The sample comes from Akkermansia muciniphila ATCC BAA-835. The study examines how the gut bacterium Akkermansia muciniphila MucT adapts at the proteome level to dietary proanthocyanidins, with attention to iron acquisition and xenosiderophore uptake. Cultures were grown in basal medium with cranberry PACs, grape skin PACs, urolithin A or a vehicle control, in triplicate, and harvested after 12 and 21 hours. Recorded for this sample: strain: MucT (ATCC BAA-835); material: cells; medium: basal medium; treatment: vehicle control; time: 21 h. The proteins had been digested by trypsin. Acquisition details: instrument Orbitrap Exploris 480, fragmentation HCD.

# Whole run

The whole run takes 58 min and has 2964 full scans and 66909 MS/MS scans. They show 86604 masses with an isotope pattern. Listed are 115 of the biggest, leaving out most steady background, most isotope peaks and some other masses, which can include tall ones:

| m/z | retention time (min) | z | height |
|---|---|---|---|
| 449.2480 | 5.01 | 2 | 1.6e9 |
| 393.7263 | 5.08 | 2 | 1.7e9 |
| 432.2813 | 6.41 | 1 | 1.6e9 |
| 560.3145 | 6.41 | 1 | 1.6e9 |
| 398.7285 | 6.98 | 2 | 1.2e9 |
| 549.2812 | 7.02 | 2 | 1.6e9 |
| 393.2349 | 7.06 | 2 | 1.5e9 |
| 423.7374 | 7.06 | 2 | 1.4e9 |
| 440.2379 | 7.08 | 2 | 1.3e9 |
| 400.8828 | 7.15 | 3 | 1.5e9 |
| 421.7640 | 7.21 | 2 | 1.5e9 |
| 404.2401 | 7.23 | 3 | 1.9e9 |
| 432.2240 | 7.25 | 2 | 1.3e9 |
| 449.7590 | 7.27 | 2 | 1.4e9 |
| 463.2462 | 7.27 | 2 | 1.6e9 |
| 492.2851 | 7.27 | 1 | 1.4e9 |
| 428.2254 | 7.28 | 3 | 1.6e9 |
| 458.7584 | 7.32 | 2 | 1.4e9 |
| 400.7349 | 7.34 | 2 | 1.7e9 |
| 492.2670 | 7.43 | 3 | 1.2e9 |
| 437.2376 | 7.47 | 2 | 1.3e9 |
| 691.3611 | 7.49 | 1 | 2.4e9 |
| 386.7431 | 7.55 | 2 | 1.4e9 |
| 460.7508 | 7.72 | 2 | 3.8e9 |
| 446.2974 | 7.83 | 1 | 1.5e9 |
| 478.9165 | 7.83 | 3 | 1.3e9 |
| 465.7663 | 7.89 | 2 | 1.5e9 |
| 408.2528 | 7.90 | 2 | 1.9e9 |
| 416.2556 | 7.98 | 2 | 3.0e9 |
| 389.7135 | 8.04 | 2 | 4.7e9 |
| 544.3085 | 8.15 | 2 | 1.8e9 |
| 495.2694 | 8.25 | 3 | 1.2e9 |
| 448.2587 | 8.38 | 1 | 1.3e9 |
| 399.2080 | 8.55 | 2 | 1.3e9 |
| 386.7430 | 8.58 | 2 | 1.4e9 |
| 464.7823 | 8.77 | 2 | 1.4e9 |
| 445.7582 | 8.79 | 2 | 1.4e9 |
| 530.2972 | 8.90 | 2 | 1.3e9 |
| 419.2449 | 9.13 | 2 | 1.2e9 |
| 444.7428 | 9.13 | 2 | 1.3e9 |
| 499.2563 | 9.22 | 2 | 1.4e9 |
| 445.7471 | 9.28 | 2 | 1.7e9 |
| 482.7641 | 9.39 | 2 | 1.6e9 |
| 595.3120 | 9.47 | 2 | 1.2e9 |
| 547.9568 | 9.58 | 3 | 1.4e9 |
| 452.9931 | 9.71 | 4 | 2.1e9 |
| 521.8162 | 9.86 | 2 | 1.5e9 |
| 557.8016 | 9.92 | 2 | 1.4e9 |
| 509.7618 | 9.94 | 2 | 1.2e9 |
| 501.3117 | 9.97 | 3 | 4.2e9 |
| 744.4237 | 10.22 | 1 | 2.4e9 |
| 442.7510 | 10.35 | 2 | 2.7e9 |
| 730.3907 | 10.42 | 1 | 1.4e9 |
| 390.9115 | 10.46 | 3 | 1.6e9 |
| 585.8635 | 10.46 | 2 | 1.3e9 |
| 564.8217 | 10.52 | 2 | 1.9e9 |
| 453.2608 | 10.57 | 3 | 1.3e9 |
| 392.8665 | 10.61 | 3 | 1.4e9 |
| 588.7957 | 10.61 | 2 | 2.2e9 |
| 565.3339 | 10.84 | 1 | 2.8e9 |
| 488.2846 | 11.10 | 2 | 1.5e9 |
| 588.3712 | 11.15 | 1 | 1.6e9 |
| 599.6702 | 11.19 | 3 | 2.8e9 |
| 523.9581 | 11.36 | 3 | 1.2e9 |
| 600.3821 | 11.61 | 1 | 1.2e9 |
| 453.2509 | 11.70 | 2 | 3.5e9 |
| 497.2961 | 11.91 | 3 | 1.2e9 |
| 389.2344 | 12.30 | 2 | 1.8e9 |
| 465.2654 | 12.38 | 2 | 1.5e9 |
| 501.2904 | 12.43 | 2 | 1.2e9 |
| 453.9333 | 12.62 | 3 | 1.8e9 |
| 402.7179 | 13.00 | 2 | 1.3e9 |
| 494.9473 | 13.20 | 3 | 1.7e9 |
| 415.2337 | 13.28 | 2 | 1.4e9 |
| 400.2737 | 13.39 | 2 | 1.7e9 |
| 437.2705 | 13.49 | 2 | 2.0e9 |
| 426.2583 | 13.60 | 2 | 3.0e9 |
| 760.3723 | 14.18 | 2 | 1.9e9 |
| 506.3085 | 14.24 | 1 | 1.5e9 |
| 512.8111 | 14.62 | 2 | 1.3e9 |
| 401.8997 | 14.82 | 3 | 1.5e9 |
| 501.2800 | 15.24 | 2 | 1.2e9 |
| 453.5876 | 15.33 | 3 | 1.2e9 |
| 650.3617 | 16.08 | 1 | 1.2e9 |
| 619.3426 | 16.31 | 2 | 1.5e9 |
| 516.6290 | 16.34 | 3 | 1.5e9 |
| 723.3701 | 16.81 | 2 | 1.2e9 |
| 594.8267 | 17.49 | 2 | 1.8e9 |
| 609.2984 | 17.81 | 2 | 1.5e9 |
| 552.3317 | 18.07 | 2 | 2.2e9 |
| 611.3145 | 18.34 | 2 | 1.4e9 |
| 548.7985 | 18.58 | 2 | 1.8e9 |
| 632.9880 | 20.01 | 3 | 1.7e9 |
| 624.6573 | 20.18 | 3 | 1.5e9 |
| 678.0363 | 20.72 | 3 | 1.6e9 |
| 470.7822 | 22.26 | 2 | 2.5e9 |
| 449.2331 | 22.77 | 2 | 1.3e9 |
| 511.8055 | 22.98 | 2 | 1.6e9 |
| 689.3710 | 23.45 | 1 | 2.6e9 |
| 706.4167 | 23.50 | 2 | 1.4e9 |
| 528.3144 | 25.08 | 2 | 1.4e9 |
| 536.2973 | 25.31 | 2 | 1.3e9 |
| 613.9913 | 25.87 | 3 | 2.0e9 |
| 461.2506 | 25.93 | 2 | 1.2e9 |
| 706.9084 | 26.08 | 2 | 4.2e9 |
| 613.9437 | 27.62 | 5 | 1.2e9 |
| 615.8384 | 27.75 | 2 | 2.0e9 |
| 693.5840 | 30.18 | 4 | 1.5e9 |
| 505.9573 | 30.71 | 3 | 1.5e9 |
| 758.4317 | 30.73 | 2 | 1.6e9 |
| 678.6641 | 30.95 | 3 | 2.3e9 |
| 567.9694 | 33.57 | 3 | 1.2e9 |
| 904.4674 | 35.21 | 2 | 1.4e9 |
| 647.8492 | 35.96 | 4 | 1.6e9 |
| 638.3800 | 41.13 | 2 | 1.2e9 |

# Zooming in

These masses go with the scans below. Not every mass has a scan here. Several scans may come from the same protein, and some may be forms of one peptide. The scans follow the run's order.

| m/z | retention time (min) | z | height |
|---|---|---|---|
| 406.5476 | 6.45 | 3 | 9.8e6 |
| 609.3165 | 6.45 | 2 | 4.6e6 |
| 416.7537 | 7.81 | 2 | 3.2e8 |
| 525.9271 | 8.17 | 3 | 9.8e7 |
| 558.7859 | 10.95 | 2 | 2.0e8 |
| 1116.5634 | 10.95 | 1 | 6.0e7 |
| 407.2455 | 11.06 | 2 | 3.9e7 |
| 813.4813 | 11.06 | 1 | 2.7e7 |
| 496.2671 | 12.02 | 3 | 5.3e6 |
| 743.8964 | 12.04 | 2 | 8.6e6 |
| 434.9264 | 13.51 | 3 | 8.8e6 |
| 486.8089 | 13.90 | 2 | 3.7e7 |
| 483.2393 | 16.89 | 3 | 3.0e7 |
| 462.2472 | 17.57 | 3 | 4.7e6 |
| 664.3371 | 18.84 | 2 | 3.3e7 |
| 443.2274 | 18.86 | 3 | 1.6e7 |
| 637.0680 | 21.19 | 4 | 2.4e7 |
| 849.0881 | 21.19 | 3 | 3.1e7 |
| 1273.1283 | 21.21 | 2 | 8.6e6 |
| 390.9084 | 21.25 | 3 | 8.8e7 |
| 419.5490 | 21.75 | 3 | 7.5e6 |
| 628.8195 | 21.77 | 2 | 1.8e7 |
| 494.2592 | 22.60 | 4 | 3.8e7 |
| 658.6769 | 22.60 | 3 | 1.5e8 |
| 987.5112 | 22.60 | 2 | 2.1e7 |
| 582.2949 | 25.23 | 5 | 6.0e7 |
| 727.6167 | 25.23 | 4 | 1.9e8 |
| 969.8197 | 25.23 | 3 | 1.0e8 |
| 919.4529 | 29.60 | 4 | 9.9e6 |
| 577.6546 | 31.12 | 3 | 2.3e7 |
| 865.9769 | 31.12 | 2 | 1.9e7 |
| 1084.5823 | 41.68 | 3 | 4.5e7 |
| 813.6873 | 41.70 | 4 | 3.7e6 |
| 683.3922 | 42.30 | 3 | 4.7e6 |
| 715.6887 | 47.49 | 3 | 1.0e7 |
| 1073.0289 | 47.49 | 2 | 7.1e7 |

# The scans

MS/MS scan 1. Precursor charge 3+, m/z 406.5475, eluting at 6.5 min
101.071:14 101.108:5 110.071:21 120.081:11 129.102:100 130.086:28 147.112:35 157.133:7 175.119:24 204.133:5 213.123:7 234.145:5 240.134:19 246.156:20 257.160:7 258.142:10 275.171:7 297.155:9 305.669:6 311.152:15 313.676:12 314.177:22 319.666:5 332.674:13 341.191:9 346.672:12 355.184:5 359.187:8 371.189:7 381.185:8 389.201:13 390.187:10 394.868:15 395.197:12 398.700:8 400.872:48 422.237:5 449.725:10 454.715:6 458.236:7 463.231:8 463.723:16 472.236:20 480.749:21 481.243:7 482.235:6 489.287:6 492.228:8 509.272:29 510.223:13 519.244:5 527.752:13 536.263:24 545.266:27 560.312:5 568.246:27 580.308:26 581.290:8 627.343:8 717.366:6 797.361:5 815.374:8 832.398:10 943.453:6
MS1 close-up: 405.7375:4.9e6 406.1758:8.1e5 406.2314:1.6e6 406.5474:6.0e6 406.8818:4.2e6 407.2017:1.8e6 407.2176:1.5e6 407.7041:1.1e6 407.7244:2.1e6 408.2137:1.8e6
Plausible peptides:
#1 KEKDHASFQK [99%]
Protein: Chromosome partition protein Smc (Amuc_0706, B2UQ08)
Labelled peaks: 129.102 y1-H2O | 400.872 parent-NH3^3 | 147.112 y1 | 509.272 y4 | 130.086 y1-NH3 | 545.266 y9^2 | 580.308 y5 | 536.263 b9^2 | 110.071 immonium H | 480.749 y8^2 | 472.236 b8^2 | 240.134 b2-H2O | 463.723 b8-NH3^2 | 311.152 b5-NH3^2 | 101.071 immonium Q | 527.752 b9-NH3^2 | 346.672 b6-NH3^2 | 120.081 immonium F | 258.142 b2 | 390.187 b7-NH3^2 | 832.398 y7 | 463.231 b8-H2O^2 | 815.374 y7-NH3 | 381.185 internal KDH | 398.700 b7^2 | 359.187 y6^2 | 275.171 y2 | 257.160 y2-H2O | 717.366 y6 | 943.453 b8 | 355.184 b6^2 | 422.237 y3 | 101.108 a1 | 319.666 b5^2

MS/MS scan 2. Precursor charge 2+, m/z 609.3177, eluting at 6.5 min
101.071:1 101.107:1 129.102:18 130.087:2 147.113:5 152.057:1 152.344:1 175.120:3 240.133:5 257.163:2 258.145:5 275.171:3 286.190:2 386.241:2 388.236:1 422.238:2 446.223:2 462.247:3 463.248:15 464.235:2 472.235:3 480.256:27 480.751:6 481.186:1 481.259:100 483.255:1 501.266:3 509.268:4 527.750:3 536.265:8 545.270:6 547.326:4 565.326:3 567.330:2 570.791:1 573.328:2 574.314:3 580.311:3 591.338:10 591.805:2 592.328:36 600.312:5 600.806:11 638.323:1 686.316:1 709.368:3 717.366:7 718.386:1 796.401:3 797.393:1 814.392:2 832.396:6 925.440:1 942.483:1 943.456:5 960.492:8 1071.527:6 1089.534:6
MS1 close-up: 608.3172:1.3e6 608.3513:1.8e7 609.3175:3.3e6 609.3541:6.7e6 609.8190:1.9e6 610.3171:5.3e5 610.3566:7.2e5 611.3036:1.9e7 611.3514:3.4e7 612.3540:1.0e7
Same neutral mass as scan 1, in a different charge state and at about the same time. The peaks in common include scan 1's y2, y3, y4, y5, y6, y7, y8^2 and y9^2.
Plausible peptides:
#1 KEKDHASFQK [99%]
Protein: Chromosome partition protein Smc (Amuc_0706, B2UQ08)
Labelled peaks: 129.102 y1-H2O | 600.806 parent-NH3^2 | 960.492 y8 | 536.265 b9^2 | 717.366 y6 | 545.270 y9^2 | 832.396 y7 | 480.751 y8^2 | 1089.534 y9 | 1071.527 b9 | 240.133 b2-H2O | 600.312 parent-H2O^2 | 147.113 y1 | 943.456 b8 | 258.145 b2 | 509.268 y4 | 580.311 y5 | 472.235 b8^2 | 501.266 b4 | 709.368 b6 | 527.750 b9-NH3^2 | 796.401 b7 | 275.171 y2 | 130.087 y1-NH3 | 257.163 y2-H2O | 422.238 y3 | 386.241 b3 | 814.392 y7-H2O | 483.255 b4-H2O | 101.071 immonium Q | 638.323 b5 | 942.483 y8-H2O | 101.107 a1

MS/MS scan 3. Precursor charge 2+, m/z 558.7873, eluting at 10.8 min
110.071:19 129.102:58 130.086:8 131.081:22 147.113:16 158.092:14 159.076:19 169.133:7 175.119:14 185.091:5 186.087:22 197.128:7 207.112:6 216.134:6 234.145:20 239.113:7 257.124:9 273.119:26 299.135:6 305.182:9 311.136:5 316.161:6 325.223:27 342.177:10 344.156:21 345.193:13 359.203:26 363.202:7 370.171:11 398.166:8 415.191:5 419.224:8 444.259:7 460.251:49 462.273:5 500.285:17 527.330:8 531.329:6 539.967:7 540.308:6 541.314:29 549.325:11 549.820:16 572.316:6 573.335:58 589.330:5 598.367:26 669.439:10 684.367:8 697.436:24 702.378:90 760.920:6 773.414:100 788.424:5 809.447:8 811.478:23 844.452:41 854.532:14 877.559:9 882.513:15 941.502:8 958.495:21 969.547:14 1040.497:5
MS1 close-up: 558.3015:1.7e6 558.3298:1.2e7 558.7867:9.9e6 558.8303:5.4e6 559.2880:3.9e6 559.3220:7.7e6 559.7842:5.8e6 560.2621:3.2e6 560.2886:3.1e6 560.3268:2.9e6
Plausible peptides:
#1 SANAAEITPSR [99%]
Protein: Uncharacterized protein (Amuc_1100, B2UR41)
Labelled peaks: 773.414 y7 | 702.378 y6 | 573.335 y5 | 460.251 y4 | 844.452 y8 | 273.119 b3 | 359.203 y3 | 131.081 a2 | 186.087 internal AN | 344.156 b4 | 958.495 y9 | 159.076 b2 | 175.119 y1 | 158.092 y1-NH3 | 342.177 y3-NH3 | 257.124 internal ANA | 398.166 b5-NH3 | 684.367 y6-H2O | 316.161 a4 | 415.191 b5 | 185.091 internal PS
Further peaks fit a co-eluting peptide: RGTVLAVNASK (2+), giving 147.113 y1 | 234.145 y2 | 305.182 y3 | 419.224 y4 | 527.330 b5 | 589.330 y6 | 598.367 b6 | 697.436 b7 | 811.478 b8 | 882.513 b9 | 969.547 b10

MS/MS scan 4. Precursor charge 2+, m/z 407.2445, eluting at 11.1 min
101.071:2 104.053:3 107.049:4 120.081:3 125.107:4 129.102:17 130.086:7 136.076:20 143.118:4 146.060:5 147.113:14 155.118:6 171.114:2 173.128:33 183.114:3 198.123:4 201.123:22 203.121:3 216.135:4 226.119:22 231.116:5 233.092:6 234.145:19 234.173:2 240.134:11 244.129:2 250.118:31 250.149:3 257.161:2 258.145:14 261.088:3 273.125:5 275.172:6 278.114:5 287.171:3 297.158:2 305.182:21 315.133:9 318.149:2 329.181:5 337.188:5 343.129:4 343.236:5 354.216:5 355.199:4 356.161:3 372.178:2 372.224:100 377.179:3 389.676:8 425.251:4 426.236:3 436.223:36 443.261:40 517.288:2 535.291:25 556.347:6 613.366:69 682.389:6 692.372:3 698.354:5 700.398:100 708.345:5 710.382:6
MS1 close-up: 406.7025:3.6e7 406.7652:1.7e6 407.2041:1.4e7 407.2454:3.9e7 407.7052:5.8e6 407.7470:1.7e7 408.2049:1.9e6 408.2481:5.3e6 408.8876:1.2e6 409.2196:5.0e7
Plausible peptides:
#1 LSGIAPQK [99%]
Protein: Chromosome partition protein Smc (Amuc_0706, B2UQ08)
Labelled peaks: 700.398 y7 | 372.224 y3 | 613.366 y6 | 443.261 y4 | 173.128 a2 | 201.123 b2 | 226.119 internal PQ | 129.102 y1-H2O | 258.145 b3 | 147.113 y1 | 240.134 b3-H2O | 130.086 y1-NH3 | 682.389 y7-H2O | 556.347 y5 | 275.172 y2 | 354.216 y3-H2O | 329.181 internal SGIA | 355.199 y3-NH3 | 143.118 internal GI-CO | 425.251 y4-H2O | 198.123 internal PQ-CO | 183.114 b2-H2O | 426.236 y4-NH3 | 101.071 immonium Q | 171.114 internal GI | 257.161 y2-H2O | 297.158 internal APQ
Further peaks fit a co-eluting peptide: NYVMASK (2+), giving 234.145 y2 | 278.114 b2 | 305.182 y3 | 377.179 b3 | 436.223 y4 | 535.291 y5 | 698.354 y6

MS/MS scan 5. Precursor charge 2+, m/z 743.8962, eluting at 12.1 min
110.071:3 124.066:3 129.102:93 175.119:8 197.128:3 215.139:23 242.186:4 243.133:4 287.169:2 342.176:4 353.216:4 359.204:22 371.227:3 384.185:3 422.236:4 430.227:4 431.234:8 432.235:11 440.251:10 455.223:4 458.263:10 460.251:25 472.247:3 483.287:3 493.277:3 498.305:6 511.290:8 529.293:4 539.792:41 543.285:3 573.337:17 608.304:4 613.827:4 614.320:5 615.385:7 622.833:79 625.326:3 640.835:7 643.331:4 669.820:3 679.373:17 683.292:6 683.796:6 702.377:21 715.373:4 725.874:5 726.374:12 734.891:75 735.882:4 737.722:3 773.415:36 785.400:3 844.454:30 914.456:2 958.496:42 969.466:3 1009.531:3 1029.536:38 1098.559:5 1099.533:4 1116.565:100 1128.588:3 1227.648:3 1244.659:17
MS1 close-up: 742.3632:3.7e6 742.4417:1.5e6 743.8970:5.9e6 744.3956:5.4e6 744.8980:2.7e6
Compared with scan 3, this peptide measures about 370.22 Da heavier. The peaks in common include scan 3's y1, y3, y4, y5, y6, y7, y8 and y9. Shifted by that mass: scan 3's b2 to 529.293 (b5 here).
Plausible peptides:
#1 EIKSANAAEITPSR [99%]
Protein: Uncharacterized protein (Amuc_1100, B2UR41)
Labelled peaks: 1116.565 y11 | 622.833 y12^2 | 734.891 parent-H2O^2 | 958.496 y9 | 1029.536 y10 | 773.415 y7 | 844.454 y8 | 460.251 y4 | 215.139 a2 | 359.204 y3 | 702.377 y6 | 1244.659 y12 | 573.337 y5 | 679.373 y13^2 | 440.251 b4-H2O | 458.263 b4 | 511.290 b5-H2O | 175.119 y1 | 1098.559 y11-H2O | 614.320 y12-NH3^2 | 529.293 b5 | 243.133 b2 | 613.827 y12-H2O^2 | 1099.533 y11-NH3 | 242.186 internal IK | 342.176 y3-NH3 | 353.216 b3-H2O | 625.326 b6-H2O | 371.227 b3 | 1128.588 b11 | 1009.531 b10-H2O | 914.456 b9 | 287.169 internal KSA

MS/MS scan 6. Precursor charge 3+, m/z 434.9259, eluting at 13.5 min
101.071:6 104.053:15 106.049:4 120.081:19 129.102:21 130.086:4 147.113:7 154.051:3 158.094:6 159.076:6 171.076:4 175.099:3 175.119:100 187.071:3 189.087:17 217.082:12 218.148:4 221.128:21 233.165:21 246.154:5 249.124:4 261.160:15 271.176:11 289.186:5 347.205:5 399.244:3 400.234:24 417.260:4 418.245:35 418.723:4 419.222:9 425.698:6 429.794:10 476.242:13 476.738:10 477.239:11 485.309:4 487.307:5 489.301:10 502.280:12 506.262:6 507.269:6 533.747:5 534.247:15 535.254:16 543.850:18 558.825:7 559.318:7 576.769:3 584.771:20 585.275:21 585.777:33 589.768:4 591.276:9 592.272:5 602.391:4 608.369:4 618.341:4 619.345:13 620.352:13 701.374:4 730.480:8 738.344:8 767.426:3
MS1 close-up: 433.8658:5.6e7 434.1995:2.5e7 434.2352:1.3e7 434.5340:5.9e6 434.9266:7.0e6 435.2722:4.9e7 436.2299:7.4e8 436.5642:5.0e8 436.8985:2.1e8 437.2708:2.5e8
Plausible peptides:
#1 SELDKKISIAAK [99%]
Protein: Uncharacterized protein (Amuc_1100, B2UR41)
Labelled peaks: 129.102 y1-H2O | 543.850 y10^2 | 189.087 a2 | 217.082 b2 | 271.176 y3-H2O | 429.794 y8^2 | 489.301 y5 | 730.480 y7 | 147.113 y1 | 487.307 y9^2 | 289.186 y3 | 130.086 y1-NH3 | 602.391 y6 | 608.369 y11^2 | 218.148 y2 | 701.374 b6

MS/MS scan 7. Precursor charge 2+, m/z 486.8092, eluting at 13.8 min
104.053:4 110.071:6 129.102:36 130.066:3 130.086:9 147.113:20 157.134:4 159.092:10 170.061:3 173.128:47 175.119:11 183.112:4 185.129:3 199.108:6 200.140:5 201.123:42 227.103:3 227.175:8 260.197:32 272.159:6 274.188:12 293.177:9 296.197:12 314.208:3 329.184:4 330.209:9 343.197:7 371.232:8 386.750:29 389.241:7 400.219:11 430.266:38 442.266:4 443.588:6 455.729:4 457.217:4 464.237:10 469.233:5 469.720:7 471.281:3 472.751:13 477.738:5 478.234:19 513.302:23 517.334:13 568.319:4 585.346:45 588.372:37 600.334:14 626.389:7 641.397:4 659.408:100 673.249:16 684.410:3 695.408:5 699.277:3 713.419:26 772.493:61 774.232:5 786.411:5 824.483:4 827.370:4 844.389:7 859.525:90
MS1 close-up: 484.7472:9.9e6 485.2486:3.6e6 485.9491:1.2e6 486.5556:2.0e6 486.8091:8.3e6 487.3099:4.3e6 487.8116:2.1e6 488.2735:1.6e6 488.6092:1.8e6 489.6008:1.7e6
Plausible peptides:
#1 ISIAAKEIK [99%]
Protein: Uncharacterized protein (Amuc_1100, B2UR41)
Labelled peaks: 659.408 y6 | 859.525 y8 | 772.493 y7 | 173.128 a2 | 201.123 b2 | 430.266 y8^2 | 588.372 y5 | 129.102 y1-H2O | 260.197 y2 | 386.750 y7^2 | 713.419 b7 | 147.113 y1 | 517.334 y4 | 296.197 b3-H2O | 400.219 internal AAKE | 130.086 y1-NH3 | 330.209 y6^2 | 371.232 y3-H2O | 389.241 y3 | 343.197 internal SIAA | 272.159 internal SIA | 200.140 internal AK | 695.408 b7-H2O | 183.112 b2-H2O | 157.134 internal IA-CO | 641.397 y6-H2O | 329.184 internal AKE | 442.266 internal AKEI | 314.208 b3 | 185.129 internal IA

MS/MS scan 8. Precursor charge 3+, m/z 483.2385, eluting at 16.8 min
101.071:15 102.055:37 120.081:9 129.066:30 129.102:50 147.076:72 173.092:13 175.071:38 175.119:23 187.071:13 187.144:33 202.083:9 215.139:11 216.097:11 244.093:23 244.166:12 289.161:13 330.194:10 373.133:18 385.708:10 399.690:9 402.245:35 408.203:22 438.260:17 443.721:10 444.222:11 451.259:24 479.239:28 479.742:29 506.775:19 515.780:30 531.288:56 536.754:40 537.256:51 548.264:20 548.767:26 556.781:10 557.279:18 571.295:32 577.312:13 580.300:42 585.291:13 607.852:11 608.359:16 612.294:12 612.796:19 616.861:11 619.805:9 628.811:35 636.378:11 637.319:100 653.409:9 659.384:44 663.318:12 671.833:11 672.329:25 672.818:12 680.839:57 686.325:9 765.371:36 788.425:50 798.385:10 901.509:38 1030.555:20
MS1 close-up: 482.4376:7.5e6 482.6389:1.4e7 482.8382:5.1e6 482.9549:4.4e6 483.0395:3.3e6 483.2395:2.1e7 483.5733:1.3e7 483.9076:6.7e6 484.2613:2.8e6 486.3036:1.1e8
Plausible peptides:
#1 SSNEELEKELNR [99%]
Protein: Uncharacterized protein (Amuc_1100, B2UR41)
Labelled peaks: 637.319 y10^2 | 147.076 a2 | 680.839 y11^2 | 531.288 y4 | 788.425 y6 | 659.384 y5 | 580.300 y9^2 | 175.071 b2 | 901.509 y7 | 102.055 immonium E | 628.811 y10-NH3^2 | 402.245 y3 | 571.295 y9-H2O^2 | 515.780 y8^2 | 672.329 y11-NH3^2 | 451.259 y7^2 | 175.119 y1 | 244.093 internal NE | 1030.555 y8 | 506.775 y8-H2O^2 | 373.133 internal NEE | 289.161 y2 | 671.833 y11-H2O^2 | 216.097 internal NE-CO | 385.708 y6-H2O^2 | 330.194 y5^2 | 202.083 internal SN

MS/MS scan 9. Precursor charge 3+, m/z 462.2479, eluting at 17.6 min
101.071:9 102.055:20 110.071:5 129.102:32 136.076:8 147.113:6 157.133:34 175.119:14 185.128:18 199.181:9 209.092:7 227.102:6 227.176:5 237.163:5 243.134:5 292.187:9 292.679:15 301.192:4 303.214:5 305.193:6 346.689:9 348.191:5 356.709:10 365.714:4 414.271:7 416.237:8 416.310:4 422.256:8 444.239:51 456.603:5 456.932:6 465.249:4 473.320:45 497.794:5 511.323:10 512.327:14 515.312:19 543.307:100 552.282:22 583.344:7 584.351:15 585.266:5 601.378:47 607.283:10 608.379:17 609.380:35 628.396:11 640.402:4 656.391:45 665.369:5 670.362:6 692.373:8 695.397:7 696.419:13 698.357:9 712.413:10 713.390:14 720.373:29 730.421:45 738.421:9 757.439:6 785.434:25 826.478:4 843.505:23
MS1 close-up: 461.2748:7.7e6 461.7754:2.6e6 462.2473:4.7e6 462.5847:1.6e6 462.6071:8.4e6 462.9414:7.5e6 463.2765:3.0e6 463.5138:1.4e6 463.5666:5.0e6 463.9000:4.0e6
Plausible peptides:
#1 TFRDSLISSCKK [90%]
Protein: Uncharacterized protein (Amuc_1100, B2UR41)
Labelled peaks: 129.102 y1-H2O | 720.373 b6 | 552.282 y5 | 607.283 b5 | 692.373 a6 | 147.113 y1 | 665.369 y6 | 465.249 y4
Further peaks fit a co-eluting peptide: RACIVLEQGLKR (3+), giving 175.119 y1 | 303.214 y2 | 444.239 b4 | 473.320 y4 | 543.307 b5 | 601.378 y5 | 656.391 b6 | 730.421 y6 | 785.434 b7 | 843.505 y7

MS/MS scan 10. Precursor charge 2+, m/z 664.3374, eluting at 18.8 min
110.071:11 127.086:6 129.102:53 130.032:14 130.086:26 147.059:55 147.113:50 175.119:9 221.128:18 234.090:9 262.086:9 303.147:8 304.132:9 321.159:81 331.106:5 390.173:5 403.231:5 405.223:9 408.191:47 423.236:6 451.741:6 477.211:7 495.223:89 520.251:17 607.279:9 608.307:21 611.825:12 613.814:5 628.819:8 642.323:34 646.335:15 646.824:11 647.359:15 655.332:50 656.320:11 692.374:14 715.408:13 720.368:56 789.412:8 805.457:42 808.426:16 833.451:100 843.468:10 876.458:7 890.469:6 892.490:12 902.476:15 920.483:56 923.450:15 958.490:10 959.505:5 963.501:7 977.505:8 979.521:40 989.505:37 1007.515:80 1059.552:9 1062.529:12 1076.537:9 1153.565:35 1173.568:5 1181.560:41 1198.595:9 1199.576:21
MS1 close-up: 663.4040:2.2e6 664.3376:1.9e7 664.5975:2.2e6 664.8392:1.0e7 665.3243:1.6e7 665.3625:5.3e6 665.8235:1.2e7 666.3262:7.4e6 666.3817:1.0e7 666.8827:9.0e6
Relative to scan 9, the neutral mass is about 57.06 Da lighter. Shared peaks include that scan's b5, b6 and y1. Moved by the same mass: scan 9's y4 to 408.191 (y3 here), y5 to 495.223 (y4 here), y6 to 608.307 (y5 here).
Plausible peptides:
#1 TFRDSLISSC(+71.04)K [90%]
Protein: Uncharacterized protein (Amuc_1100, B2UR41)
Labelled peaks: 833.451 b7 | 495.223 y4 | 321.159 y2 | 1007.515 b9 | 920.483 b8 | 720.368 b6 | 129.102 y1-H2O | 655.332 parent-H2O^2 | 147.113 y1 | 408.191 y3 | 805.457 a7 | 1181.560 b10 | 979.521 a9 | 989.505 b9-H2O | 1153.565 a10 | 130.086 y1-NH3 | 608.307 y5 | 221.128 a2 | 520.251 b4 | 808.426 y7 | 902.476 b8-H2O | 923.450 y8 | 692.374 a6 | 892.490 a8 | 1062.529 y9-NH3 | 405.223 b3 | 607.279 b5 | 304.132 y2-NH3 | 234.090 internal SC(+71.04)-CO | 262.086 internal SC(+71.04) | 303.147 y2-H2O | 477.211 y4-H2O | 451.741 b8-H2O^2 | 613.814 y10^2

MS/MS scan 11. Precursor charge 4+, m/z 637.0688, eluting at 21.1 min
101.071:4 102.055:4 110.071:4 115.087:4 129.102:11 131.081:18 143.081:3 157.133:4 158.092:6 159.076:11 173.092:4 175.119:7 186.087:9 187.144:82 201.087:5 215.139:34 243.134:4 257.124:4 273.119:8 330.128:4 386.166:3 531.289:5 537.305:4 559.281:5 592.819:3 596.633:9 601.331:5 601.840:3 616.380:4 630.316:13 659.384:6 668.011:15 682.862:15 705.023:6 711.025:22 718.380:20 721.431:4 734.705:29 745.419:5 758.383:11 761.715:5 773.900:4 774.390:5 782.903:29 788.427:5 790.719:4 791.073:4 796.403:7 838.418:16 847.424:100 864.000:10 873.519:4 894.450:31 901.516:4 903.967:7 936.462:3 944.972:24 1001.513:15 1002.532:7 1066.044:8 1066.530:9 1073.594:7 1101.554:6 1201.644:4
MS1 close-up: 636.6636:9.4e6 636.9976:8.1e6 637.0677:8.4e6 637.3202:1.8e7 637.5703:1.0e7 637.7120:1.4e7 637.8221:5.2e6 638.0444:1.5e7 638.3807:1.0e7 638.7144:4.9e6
Against scan 8, the neutral mass is about 1097.55 Da heavier. Shared peaks include scan 8's y1, y4, y5, y6 and y7.
Plausible peptides:
#1 SANAAEITPSRSSNEELEKELNR [99%]
Protein: Uncharacterized protein (Amuc_1100, B2UR41)
Labelled peaks: 894.450 y15^2 | 734.705 y19^3 | 944.972 y16^2 | 711.025 y18^3 | 131.081 a2 | 668.011 y17^3 | 1001.513 y17^2 | 630.316 y16^3 | 159.076 b2 | 596.633 y15^3 | 273.119 b3 | 1066.044 y18^2 | 175.119 y1 | 796.403 y21^3 | 158.092 y1-NH3 | 1101.554 y19^2 | 659.384 y5 | 788.427 y6 | 531.289 y4 | 257.124 internal ANA | 102.055 immonium E | 901.516 y7 | 936.462 y16-NH3^2 | 386.166 internal NAAE

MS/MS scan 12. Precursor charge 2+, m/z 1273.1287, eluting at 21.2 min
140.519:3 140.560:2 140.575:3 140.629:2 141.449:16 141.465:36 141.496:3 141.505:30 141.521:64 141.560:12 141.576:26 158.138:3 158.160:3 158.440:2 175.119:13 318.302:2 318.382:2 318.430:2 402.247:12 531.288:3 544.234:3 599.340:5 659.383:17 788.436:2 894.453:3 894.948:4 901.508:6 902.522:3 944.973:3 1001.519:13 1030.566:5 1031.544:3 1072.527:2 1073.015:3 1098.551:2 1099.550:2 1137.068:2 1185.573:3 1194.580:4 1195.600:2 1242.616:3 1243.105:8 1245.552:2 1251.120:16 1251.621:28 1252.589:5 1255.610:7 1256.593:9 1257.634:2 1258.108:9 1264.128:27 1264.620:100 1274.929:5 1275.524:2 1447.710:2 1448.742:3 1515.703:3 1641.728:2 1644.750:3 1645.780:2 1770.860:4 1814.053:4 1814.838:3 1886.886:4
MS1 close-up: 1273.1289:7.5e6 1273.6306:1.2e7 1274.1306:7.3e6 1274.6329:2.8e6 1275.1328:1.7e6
The same neutral mass as scan 11, in a different charge state and at about the same time. The peaks in common include that scan's y1, y4, y5, y6, y7, y15^2, y16^2 and y17^2.
Plausible peptides:
#1 SANAAEITPSRSSNEELEKELNR [99%]
Protein: Uncharacterized protein (Amuc_1100, B2UR41)
Labelled peaks: 1264.620 parent-NH3^2 | 1264.128 parent-H2O^2 | 659.383 y5 | 1001.519 y17^2 | 175.119 y1 | 402.247 y3 | 1256.593 y10-NH3 | 1255.610 b13-NH3 | 901.508 y7 | 1030.566 y8 | 894.948 y15^2 isotope | 1886.886 b18 | 1770.860 y15-NH3 | 1644.750 b16 | 531.288 y4 | 944.973 y16^2 | 894.453 y15^2 | 544.234 b6 | 1515.703 b15 | 1185.573 b12 | 1447.710 y12 | 1072.527 b20^2 | 788.436 y6 | 1099.550 b11 isotope | 1137.068 y20^2 | 1098.551 b11

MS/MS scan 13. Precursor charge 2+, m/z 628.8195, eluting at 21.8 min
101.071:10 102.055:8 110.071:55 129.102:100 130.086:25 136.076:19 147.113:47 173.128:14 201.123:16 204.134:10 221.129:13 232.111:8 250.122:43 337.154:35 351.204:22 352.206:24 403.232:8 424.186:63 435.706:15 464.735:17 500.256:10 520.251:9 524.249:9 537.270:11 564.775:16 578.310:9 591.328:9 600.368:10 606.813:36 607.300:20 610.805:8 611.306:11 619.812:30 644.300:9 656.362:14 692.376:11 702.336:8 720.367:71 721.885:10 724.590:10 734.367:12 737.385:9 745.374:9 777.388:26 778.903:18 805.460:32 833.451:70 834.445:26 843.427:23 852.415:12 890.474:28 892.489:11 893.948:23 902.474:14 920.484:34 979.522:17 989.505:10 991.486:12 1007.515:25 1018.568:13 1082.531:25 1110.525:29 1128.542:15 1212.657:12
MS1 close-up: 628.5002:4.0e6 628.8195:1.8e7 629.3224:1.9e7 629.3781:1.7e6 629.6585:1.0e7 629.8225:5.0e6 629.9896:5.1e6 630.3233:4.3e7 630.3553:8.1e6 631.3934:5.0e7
Against scan 10, the neutral mass is about 71.04 Da lighter. Recurring here: that scan's b4, b6, b7, b8, b9 and y1. Shifted by that mass: scan 10's b10 to 1110.525, y2 to 250.122, y3 to 337.154, y4 to 424.186, y5 to 537.270.
Plausible peptides:
#1 TFRDSLISSCK [99%]
Protein: Uncharacterized protein (Amuc_1100, B2UR41)
Labelled peaks: 129.102 y1-H2O | 720.367 b6 | 833.451 b7 | 424.186 y4 | 147.113 y1 | 250.122 y2 | 337.154 y3 | 920.484 b8 | 805.460 a7 | 619.812 parent-H2O^2 | 1110.525 b10 | 1007.515 b9 | 130.086 y1-NH3 | 1082.531 a10 | 979.522 a9 | 201.123 internal SL | 902.474 b8-H2O | 173.128 internal SL-CO | 221.129 a2 | 852.415 y8 | 991.486 y9-NH3 | 892.489 a8 | 537.270 y5 | 692.376 a6 | 989.505 b9-H2O | 520.251 b4 | 737.385 y7 | 232.111 y2-H2O

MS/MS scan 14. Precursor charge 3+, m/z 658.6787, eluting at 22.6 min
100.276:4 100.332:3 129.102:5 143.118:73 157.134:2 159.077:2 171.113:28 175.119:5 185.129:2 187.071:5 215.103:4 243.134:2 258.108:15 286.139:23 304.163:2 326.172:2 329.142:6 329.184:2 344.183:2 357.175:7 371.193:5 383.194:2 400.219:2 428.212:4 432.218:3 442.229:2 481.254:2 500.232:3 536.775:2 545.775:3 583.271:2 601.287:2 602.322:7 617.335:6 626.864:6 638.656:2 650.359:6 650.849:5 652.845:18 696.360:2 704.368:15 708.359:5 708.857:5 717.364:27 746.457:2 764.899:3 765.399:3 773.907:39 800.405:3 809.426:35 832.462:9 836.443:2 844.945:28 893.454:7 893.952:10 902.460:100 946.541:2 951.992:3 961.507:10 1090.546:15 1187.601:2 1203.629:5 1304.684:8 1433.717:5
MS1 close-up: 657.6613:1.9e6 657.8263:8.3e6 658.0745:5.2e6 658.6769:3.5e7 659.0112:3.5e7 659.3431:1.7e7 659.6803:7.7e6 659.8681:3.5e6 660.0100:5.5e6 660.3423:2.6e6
Plausible peptides:
#1 AVDAALETLEEKSGKQER [99%]
Protein: Chromosome partition protein Smc (Amuc_0706, B2UQ08)
Labelled peaks: 902.460 y16^2 | 143.118 a2 | 773.907 y13^2 | 809.426 y14^2 | 844.945 y15^2 | 171.113 b2 | 717.364 y12^2 | 286.139 b3 | 652.845 y11^2 | 258.108 internal QE | 704.368 y6 | 1090.546 y9 | 893.952 y16-NH3^2 | 961.507 y8 | 832.462 y7 | 1304.684 y11 | 893.454 y16-H2O^2 | 357.175 b4 | 602.322 y10^2 | 617.335 y5 | 1433.717 y12 | 1203.629 y10 | 187.071 internal DA | 175.119 y1 | 708.857 y12-NH3^2 | 371.193 internal DAAL | 708.359 y12-H2O^2 | 428.212 b5 | 215.103 internal VD | 765.399 y13-NH3^2 | 545.775 y9^2 | 764.899 y13-H2O^2 | 951.992 y17^2 | 432.218 y3 | 400.219 a5 | 344.183 internal LET | 243.134 internal LE | 481.254 y8^2 | 159.077 internal DA-CO | 157.134 internal AL-CO | 536.775 y9-H2O^2 | 836.443 y15-NH3^2 | 326.172 internal LET-H2O | 185.129 internal AL | 304.163 y2 | 329.184 a4

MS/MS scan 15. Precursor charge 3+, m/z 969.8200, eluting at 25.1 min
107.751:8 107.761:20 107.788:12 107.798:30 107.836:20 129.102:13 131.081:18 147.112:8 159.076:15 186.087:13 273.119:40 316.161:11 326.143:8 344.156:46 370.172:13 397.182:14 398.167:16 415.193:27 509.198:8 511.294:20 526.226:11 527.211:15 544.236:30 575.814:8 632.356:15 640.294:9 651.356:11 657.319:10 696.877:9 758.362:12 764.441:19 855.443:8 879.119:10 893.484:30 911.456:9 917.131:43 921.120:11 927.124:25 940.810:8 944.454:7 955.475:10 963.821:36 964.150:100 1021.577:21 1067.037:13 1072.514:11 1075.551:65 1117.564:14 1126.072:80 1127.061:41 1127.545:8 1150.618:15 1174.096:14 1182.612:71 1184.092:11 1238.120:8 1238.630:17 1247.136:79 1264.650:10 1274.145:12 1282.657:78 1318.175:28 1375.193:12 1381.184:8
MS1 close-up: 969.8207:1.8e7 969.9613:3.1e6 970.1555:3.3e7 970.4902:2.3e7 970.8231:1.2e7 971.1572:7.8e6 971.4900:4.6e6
Compared with scan 11, this peptide measures about 362.19 Da heavier. The peaks in common include that scan's b2 and b3. Moved by the same mass, divided by the ion's charge: that scan's y4 to 893.484 (y7 here), y5 to 1021.577 (y8 here), y6 to 1150.618 (y9 here), y15^2 to 1075.551 (y18^2 here), y16^2 to 1126.072 (y19^2 here).
Plausible peptides:
#1 SANAAEITPSRSSNEELEKELNRYAK [99%]
Protein: Uncharacterized protein (Amuc_1100, B2UR41)
Labelled peaks: 964.150 parent-NH3^3 | 1126.072 y19^2 | 1247.136 y21^2 | 1282.657 y22^2 | 1182.612 y20^2 | 1075.551 y18^2 | 344.156 b4 | 917.131 y24^3 | 273.119 b3 | 963.821 parent-H2O^3 | 893.484 y7 | 544.236 b6 | 1318.175 y23^2 | 415.193 b5 | 1021.577 y8 | 511.294 y8^2 | 764.441 y6 | 131.081 a2 | 1238.630 y21-NH3^2 | 398.167 b5-NH3 | 159.076 b2 | 632.356 y10^2 | 1150.618 y9 | 527.211 b6-NH3 | 1174.096 y20-NH3^2 | 397.182 b5-H2O | 1117.564 y19-NH3^2 | 1067.037 y18-NH3^2 | 129.102 y1-H2O | 186.087 internal AN | 1274.145 y22-NH3^2 | 1375.193 y24^2 | 758.362 b8 | 526.226 b6-H2O | 1072.514 b20^2 | 316.161 a4 | 651.356 y5 | 657.319 b7 | 879.119 y23^3 | 696.877 y11^2 | 640.294 b7-NH3 | 575.814 y9^2 | 147.112 y1 | 1238.120 y21-H2O^2 | 1381.184 b25^2 | 326.143 b4-H2O | 940.810 y25^3

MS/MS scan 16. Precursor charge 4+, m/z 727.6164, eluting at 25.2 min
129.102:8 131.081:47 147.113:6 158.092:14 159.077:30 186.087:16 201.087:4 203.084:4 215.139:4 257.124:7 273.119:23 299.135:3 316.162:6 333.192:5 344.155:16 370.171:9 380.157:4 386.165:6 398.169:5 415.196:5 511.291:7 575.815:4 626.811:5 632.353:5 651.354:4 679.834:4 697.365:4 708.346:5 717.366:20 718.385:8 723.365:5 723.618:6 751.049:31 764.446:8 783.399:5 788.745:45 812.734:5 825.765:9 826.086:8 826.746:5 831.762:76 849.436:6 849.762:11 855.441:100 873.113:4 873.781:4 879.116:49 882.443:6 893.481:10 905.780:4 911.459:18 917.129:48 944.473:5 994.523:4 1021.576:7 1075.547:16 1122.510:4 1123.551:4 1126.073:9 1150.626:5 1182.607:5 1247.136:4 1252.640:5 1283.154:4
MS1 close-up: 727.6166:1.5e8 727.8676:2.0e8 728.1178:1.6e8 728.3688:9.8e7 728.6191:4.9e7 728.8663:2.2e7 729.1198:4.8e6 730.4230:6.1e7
The same neutral mass as scan 15, at another charge and at about the same time. Shared peaks include that scan's y9^2, y10^2, y18^2, y19^2, y20^2, y21^2, y23^3 and y24^3.
Plausible peptides:
#1 SANAAEITPSRSSNEELEKELNRYAK [99%]
Protein: Uncharacterized protein (Amuc_1100, B2UR41)
Labelled peaks: 855.441 y22^3 | 831.762 y21^3 | 879.116 y23^3 | 917.129 y24^3 | 131.081 a2 | 788.745 y20^3 | 751.049 y19^3 | 159.077 b2 | 273.119 b3 | 717.366 y18^3 | 344.155 b4 | 186.087 internal AN | 1075.547 y18^2 | 158.092 internal AN-CO | 893.481 y7 | 1126.073 y19^2 | 129.102 y1-H2O | 764.446 y6 | 257.124 internal ANA | 1021.576 y8 | 511.291 y8^2 | 147.113 y1 | 723.618 parent-NH3^4 isotope | 316.162 a4 | 386.165 internal NAAE | 632.353 y10^2 | 1150.626 y9 | 398.169 b5-NH3 | 723.365 parent-NH3^4 | 415.196 b5 | 1182.607 y20^2 | 651.354 y5 | 201.087 internal AE | 575.815 y9^2 | 1247.136 y21^2 | 215.139 internal IT

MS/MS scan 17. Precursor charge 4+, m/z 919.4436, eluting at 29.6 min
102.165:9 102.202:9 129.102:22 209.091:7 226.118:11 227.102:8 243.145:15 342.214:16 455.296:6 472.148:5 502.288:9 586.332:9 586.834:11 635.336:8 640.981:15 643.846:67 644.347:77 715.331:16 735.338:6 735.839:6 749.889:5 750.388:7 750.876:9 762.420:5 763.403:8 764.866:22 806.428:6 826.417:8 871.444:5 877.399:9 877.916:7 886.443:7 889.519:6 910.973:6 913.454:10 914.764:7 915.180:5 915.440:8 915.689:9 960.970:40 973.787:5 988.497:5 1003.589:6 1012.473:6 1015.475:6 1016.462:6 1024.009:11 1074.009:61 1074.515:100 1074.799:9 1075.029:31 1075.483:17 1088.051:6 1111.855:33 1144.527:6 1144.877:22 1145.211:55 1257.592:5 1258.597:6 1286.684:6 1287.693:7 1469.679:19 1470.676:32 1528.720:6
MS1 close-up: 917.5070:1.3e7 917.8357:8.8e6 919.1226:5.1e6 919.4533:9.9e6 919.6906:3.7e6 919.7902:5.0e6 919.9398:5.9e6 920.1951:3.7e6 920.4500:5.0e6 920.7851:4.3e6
Plausible peptides:
#1 NKVLADDDRDESAVPEPGDEDLLASAEYRELSR [90%]
Protein: Chromosome partition protein Smc (Amuc_0706, B2UQ08)
Labelled peaks: 1074.515 y19^2 isotope | 1074.009 y19^2 | 1145.211 y31^3 isotope | 960.970 y17^2 | 1111.855 y30^3 | 764.866 b14^2 | 1144.877 y31^3 | 342.214 b3 | 715.331 b13^2 | 640.981 y17^3 | 243.145 b2 | 226.118 b2-NH3 | 826.417 y14^2 | 877.916 b16^2 | 1258.597 y23-NH3^2 | 1528.720 b14 | 455.296 b4 | 1012.473 b19^2 | 915.180 parent-NH3^4 | 973.787 y26^3

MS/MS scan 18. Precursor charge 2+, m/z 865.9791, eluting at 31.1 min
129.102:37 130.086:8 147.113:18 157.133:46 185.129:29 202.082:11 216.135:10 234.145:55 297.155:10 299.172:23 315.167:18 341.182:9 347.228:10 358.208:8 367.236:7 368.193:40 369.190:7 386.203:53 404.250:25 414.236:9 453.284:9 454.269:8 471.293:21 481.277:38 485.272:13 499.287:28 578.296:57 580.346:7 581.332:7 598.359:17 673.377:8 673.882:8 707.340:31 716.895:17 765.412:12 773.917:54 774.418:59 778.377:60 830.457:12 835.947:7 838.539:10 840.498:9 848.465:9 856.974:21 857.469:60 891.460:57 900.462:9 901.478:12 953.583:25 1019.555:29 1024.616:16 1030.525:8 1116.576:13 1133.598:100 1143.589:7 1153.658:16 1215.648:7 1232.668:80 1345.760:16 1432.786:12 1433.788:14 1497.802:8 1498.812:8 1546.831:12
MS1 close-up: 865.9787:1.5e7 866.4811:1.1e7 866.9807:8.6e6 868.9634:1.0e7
Plausible peptides:
#1 AINSLVNKLAEC(+71.04)GLSK [90%]
Protein: Uncharacterized protein (Amuc_1100, B2UR41)
Labelled peaks: 1133.598 y10 | 1232.668 y11 | 778.377 y7 | 857.469 parent-NH3^2 | 774.418 y14^2 isotope | 891.460 y8 | 578.296 y5 | 234.145 y2 | 773.917 y14^2 | 386.203 b4 | 157.133 a2 | 368.193 b4-H2O | 481.277 b5-H2O | 129.102 y1-H2O | 707.340 y6 | 185.129 b2 | 1019.555 y9 | 499.287 b5 | 953.583 b9 | 404.250 y4 | 299.172 b3 | 856.974 parent-H2O^2 | 471.293 a5 | 315.167 internal INS | 147.113 y1 | 598.359 b6 | 716.895 y13^2 | 1153.658 b11 | 1024.616 b10 | 1345.760 y12 | 1433.788 y13 isotope | 1116.576 y10-NH3 | 1432.786 y13 | 830.457 y15^2 | 1546.831 y14 | 202.082 internal NS | 216.135 y2-H2O | 297.155 internal INS-H2O | 347.228 y3 | 840.498 b8 | 414.236 internal NSLV | 130.086 y1-NH3 | 673.882 y12^2 isotope | 673.377 y12^2 | 358.208 a4 | 1498.812 b14 isotope | 1497.802 b14 | 1215.648 y11-NH3 | 581.332 b6-NH3 | 580.346 b6-H2O

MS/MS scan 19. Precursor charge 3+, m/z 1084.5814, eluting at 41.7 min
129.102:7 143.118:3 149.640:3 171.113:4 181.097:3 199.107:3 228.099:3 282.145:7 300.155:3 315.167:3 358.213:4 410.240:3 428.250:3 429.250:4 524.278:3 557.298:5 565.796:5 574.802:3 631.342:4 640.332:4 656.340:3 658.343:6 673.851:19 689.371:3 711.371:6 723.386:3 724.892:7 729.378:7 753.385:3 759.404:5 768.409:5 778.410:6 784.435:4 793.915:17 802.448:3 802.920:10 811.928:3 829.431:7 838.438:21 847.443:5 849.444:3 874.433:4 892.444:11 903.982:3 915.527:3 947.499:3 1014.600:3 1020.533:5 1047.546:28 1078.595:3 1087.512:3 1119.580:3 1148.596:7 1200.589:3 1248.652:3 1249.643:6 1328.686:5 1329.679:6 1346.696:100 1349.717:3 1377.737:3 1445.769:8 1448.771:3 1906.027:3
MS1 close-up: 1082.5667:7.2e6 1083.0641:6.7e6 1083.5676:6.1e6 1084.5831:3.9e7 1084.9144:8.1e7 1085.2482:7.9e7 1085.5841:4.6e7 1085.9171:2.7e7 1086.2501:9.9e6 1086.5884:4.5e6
Plausible peptides:
#1 AVGSLETAYKPFLASSALVPTTPTAFQNELK [99%]
Protein: Uncharacterized protein (Amuc_1100, B2UR41)
Labelled peaks: 1346.696 y12 | 1047.546 y9 | 838.438 b17-H2O^2 | 673.851 y12^2 | 892.444 b9 | 802.920 b16-H2O^2 | 1445.769 y13 | 1148.596 y10 | 729.378 b8 | 282.145 internal PTT-H2O | 724.892 b14^2 | 129.102 y1-H2O | 1329.679 y12-NH3 | 1249.643 y11 | 658.343 b7 | 711.371 b8-H2O | 778.410 y6 | 565.796 y10-H2O^2 | 759.404 b15-H2O^2 | 557.298 b6 | 768.409 b15^2 | 1328.686 y12-H2O | 847.443 b17^2 | 1020.533 b10 | 631.342 y5 | 874.433 b9-H2O | 171.113 b2 | 429.250 internal PFLA | 358.213 internal PFL | 640.332 b7-H2O | 428.250 b5 | 723.386 y13^2 | 849.444 y7 | 1377.737 b13 | 410.240 b5-H2O | 524.278 y9^2 | 689.371 b13^2 | 1448.771 b14 | 300.155 internal PTT | 315.167 b4 | 574.802 y10^2 | 181.097 internal PT-H2O | 903.982 b18^2 | 811.928 b16^2 | 143.118 a2 | 1906.027 b19 | 199.107 internal PT

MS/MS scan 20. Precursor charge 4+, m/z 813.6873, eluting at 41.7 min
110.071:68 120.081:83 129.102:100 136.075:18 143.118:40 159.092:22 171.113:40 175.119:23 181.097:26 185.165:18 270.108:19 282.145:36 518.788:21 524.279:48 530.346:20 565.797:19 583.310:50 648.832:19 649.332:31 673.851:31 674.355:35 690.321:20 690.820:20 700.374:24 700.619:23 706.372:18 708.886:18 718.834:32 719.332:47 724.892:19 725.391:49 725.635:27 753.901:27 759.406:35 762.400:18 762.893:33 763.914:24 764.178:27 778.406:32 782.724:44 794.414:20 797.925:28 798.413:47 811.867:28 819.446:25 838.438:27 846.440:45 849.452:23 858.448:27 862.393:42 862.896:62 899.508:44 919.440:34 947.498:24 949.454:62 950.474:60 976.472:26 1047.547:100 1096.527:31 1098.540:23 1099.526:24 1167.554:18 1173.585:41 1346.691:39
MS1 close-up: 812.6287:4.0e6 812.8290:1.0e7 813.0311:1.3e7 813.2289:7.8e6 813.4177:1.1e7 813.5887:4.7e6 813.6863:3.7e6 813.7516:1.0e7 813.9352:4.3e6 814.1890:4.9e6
Same neutral mass as scan 19, at another charge and at about the same time. Recurring here: scan 19's b2, b14^2, y6, y7, y9, y9^2, y12 and y12^2.
Plausible peptides:
#1 AVGSLETAYKPFLASSALVPTTPTAFQNELK [60%]
#2 something unlisted [40%]
Protein: Uncharacterized protein (Amuc_1100, B2UR41), if the peptide is right
Labelled peaks: 1047.547 y9 | 129.102 y1-H2O | 120.081 immonium F | 524.279 y9^2 | 143.118 a2 | 171.113 b2 | 1346.691 y12 | 674.355 y12^2 isotope | 759.406 b15-H2O^2 | 778.406 y6 | 673.851 y12^2 | 838.438 b17-H2O^2 | 849.452 y7 | 724.892 b14^2 | 565.797 y10-H2O^2 | 136.075 immonium Y

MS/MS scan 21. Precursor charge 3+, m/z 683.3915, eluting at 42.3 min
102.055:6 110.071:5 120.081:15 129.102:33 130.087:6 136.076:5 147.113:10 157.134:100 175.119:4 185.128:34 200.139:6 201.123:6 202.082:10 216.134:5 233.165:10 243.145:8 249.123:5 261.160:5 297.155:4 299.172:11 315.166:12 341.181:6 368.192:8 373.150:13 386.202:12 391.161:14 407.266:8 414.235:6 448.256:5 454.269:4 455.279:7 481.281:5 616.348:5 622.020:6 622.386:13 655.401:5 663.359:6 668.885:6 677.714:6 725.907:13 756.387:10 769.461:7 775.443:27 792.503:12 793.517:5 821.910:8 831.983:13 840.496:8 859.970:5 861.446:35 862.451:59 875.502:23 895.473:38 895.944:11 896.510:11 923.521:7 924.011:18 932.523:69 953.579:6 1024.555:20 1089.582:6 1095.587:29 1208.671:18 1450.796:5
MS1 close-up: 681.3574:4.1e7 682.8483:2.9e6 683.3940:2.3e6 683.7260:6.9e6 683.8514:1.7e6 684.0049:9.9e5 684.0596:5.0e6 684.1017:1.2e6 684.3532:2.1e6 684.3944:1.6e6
Compared with scan 18, the neutral mass is about 317.21 Da heavier. The peaks in common include scan 18's b2, b3, b4, b8, b9 and y1. Moved by the same mass, divided by the ion's charge: scan 18's y6 to 1024.555 (y9 here), y7 to 1095.587 (y10 here), y8 to 1208.671 (y11 here), y10 to 1450.796 (y13 here), y12^2 to 831.983 (y15^2 here).
Plausible peptides:
#1 AINSLVNKLAECGLSKFIK [99%]
Protein: Uncharacterized protein (Amuc_1100, B2UR41)
Labelled peaks: 157.134 a2 | 932.523 y17^2 | 185.128 b2 | 129.102 y1-H2O | 1095.587 y10 | 775.443 y14^2 | 875.502 y16^2 | 1024.555 y9 | 924.011 y17-NH3^2 | 1208.671 y11 | 120.081 immonium F | 831.983 y15^2 | 725.907 y13^2 | 622.386 y5 | 792.503 y7 | 315.166 internal INS | 386.202 b4 | 299.172 b3 | 233.165 internal FI-CO | 147.113 y1 | 202.082 internal NS | 243.145 internal NK | 368.192 b4-H2O | 840.496 b8 | 407.266 y3 | 923.521 y17-H2O^2 | 201.123 internal SL | 668.885 y12^2 | 677.714 parent-NH3^3 | 414.235 internal NSLV | 622.020 y17^3 | 102.055 immonium E | 953.579 b9 | 130.087 y1-NH3 | 216.134 internal SK | 1450.796 y13 | 448.256 y8^2 | 481.281 b5-H2O | 261.160 internal FI | 297.155 internal INS-H2O

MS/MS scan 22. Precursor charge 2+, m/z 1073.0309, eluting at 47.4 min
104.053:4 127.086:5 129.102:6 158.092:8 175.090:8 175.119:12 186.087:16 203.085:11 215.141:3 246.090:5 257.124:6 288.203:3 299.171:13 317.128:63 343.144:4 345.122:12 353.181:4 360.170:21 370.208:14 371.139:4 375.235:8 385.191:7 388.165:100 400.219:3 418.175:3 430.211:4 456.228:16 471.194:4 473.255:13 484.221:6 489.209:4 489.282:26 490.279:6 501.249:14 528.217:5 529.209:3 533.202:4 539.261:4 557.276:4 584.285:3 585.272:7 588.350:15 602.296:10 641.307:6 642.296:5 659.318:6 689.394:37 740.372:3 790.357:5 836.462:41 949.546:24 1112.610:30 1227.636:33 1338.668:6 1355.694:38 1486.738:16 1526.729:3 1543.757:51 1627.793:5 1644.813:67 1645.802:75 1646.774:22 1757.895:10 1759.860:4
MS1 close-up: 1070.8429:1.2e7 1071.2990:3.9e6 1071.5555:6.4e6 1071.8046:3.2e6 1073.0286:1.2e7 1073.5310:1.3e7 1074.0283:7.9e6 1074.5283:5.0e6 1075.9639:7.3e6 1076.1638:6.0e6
Plausible peptides:
#1 AMNAITGMQDYLFTVNSIR [99%]
Protein: Uncharacterized protein (Amuc_1100, B2UR41)
Labelled peaks: 388.165 b4 | 1645.802 y14 isotope | 1644.813 y14 | 317.128 b3 | 1543.757 y13 | 836.462 y7 | 1355.694 y11 | 689.394 y6 | 1227.636 y10 | 1112.610 y9 | 489.282 y4 | 949.546 y8 | 360.170 a4 | 186.087 internal NA | 1486.738 y12 | 588.350 y5 | 501.249 b5 | 473.255 a5 | 299.171 internal NAI | 175.119 y1 | 203.085 b2 | 602.296 b6 | 1757.895 y15 | 175.090 a2 | 158.092 y1-NH3 | 375.235 y3 | 585.272 b6-NH3 | 1338.668 y11-NH3 | 641.307 b7-H2O | 659.318 b7 | 484.221 b5-NH3 | 642.296 b7-NH3 | 246.090 internal MN | 790.357 b8 | 104.053 immonium M | 371.139 b4-NH3 | 430.211 internal MNAI | 584.285 b6-H2O | 418.175 internal TGMQ | 400.219 internal NAIT | 288.203 y2 | 1526.729 y13-NH3

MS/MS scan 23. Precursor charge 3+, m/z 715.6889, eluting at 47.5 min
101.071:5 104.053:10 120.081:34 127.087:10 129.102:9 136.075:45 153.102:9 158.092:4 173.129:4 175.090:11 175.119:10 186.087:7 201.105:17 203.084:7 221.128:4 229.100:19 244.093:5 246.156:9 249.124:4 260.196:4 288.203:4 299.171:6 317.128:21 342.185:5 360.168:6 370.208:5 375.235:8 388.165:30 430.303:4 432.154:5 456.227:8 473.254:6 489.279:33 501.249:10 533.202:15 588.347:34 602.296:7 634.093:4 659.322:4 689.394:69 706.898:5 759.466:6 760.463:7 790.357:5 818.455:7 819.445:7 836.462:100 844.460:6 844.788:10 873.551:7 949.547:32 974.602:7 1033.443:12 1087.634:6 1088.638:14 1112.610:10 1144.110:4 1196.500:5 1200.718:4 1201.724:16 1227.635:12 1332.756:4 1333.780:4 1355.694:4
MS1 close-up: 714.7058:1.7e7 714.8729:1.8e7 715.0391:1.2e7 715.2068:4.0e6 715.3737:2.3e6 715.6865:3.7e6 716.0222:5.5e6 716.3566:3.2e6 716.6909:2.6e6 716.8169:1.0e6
The same neutral mass as scan 22, at another charge and at about the same time. Shared peaks include scan 22's y4, y5, y6, y7, y8, y9, y10 and y11.
Plausible peptides:
#1 AMNAITGMQDYLFTVNSIR [99%]
Protein: Uncharacterized protein (Amuc_1100, B2UR41)
Labelled peaks: 836.462 y7 | 689.394 y6 | 136.075 immonium Y | 120.081 immonium F | 588.347 y5 | 489.279 y4 | 949.547 y8 | 388.165 b4 | 317.128 b3 | 1033.443 b10 | 1227.635 y10 | 175.090 a2 | 175.119 y1 | 501.249 b5 | 1112.610 y9 | 104.053 immonium M | 375.235 y3 | 203.084 b2 | 186.087 internal NA | 602.296 b6 | 818.455 y7-H2O | 360.168 a4 | 473.254 a5 | 299.171 internal NAI | 244.093 internal QD | 432.154 internal GMQD | 1196.500 b11 | 790.357 b8 | 101.071 immonium Q | 659.322 b7 | 158.092 y1-NH3 | 249.124 internal FT | 1355.694 y11 | 221.128 internal FT-CO | 288.203 y2

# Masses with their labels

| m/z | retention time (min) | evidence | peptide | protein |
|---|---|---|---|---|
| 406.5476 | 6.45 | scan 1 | KEKDHASFQK | Chromosome partition protein Smc (B2UQ08) |
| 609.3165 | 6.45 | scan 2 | KEKDHASFQK | Chromosome partition protein Smc (B2UQ08) |
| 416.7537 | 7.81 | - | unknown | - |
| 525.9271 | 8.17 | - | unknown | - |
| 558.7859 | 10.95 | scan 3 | SANAAEITPSR | Uncharacterized protein (B2UR41) |
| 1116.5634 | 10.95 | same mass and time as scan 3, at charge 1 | SANAAEITPSR | Uncharacterized protein (B2UR41) |
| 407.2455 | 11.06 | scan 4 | LSGIAPQK | Chromosome partition protein Smc (B2UQ08) |
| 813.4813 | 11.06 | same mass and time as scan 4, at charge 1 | LSGIAPQK | Chromosome partition protein Smc (B2UQ08) |
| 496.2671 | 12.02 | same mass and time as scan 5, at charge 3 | EIKSANAAEITPSR | Uncharacterized protein (B2UR41) |
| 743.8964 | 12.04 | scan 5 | EIKSANAAEITPSR | Uncharacterized protein (B2UR41) |
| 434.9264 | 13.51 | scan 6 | SELDKKISIAAK | Uncharacterized protein (B2UR41) |
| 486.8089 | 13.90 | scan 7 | ISIAAKEIK | Uncharacterized protein (B2UR41) |
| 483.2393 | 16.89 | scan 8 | SSNEELEKELNR | Uncharacterized protein (B2UR41) |
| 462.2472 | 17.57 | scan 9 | TFRDSLISSCKK | Uncharacterized protein (B2UR41) |
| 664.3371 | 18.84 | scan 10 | TFRDSLISSC(+71.04)K | Uncharacterized protein (B2UR41) |
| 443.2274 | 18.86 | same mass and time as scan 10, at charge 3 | TFRDSLISSC(+71.04)K | Uncharacterized protein (B2UR41) |
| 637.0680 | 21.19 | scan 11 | SANAAEITPSRSSNEELEKELNR | Uncharacterized protein (B2UR41) |
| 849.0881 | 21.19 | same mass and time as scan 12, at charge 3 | SANAAEITPSRSSNEELEKELNR | Uncharacterized protein (B2UR41) |
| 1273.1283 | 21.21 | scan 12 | SANAAEITPSRSSNEELEKELNR | Uncharacterized protein (B2UR41) |
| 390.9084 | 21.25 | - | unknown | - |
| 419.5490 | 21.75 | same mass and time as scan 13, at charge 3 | TFRDSLISSCK | Uncharacterized protein (B2UR41) |
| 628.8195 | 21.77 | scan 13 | TFRDSLISSCK | Uncharacterized protein (B2UR41) |
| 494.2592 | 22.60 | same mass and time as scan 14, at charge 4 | AVDAALETLEEKSGKQER | Chromosome partition protein Smc (B2UQ08) |
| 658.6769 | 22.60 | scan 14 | AVDAALETLEEKSGKQER | Chromosome partition protein Smc (B2UQ08) |
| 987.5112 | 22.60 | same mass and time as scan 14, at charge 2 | AVDAALETLEEKSGKQER | Chromosome partition protein Smc (B2UQ08) |
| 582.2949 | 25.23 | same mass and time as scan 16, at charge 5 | SANAAEITPSRSSNEELEKELNRYAK | Uncharacterized protein (B2UR41) |
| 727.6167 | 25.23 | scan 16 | SANAAEITPSRSSNEELEKELNRYAK | Uncharacterized protein (B2UR41) |
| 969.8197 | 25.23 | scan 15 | SANAAEITPSRSSNEELEKELNRYAK | Uncharacterized protein (B2UR41) |
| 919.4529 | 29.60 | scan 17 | NKVLADDDRDESAVPEPGDEDLLASAEYRELSR | Chromosome partition protein Smc (B2UQ08) |
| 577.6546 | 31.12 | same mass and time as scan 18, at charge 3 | AINSLVNKLAEC(+71.04)GLSK | Uncharacterized protein (B2UR41) |
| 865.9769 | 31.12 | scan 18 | AINSLVNKLAEC(+71.04)GLSK | Uncharacterized protein (B2UR41) |
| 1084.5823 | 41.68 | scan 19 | AVGSLETAYKPFLASSALVPTTPTAFQNELK | Uncharacterized protein (B2UR41) |
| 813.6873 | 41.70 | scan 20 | AVGSLETAYKPFLASSALVPTTPTAFQNELK (uncertain) | Uncharacterized protein (B2UR41), if the peptide is right |
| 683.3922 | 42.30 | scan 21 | AINSLVNKLAECGLSKFIK | Uncharacterized protein (B2UR41) |
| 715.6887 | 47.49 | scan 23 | AMNAITGMQDYLFTVNSIR | Uncharacterized protein (B2UR41) |
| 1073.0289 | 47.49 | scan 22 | AMNAITGMQDYLFTVNSIR | Uncharacterized protein (B2UR41) |

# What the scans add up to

- Scans 1, 2, 4, 14 and 17: 4 peptides of Chromosome partition protein Smc (Amuc_0706, B2UQ08). These scans cover residues 177-184, 210-227, 241-273 and 314-323 of its 349 residues.
- Scans 3, 5, 6, 7, 8, 9, 10, 11, 12, 13, 15, 16, 18, 19, 21, 22 and 23: 13 peptides of Uncharacterized protein (Amuc_1100, B2UR41). These scans cover residues 37-120, 156-174 and 219-237 of its 317 residues. Scan 20 may belong here too.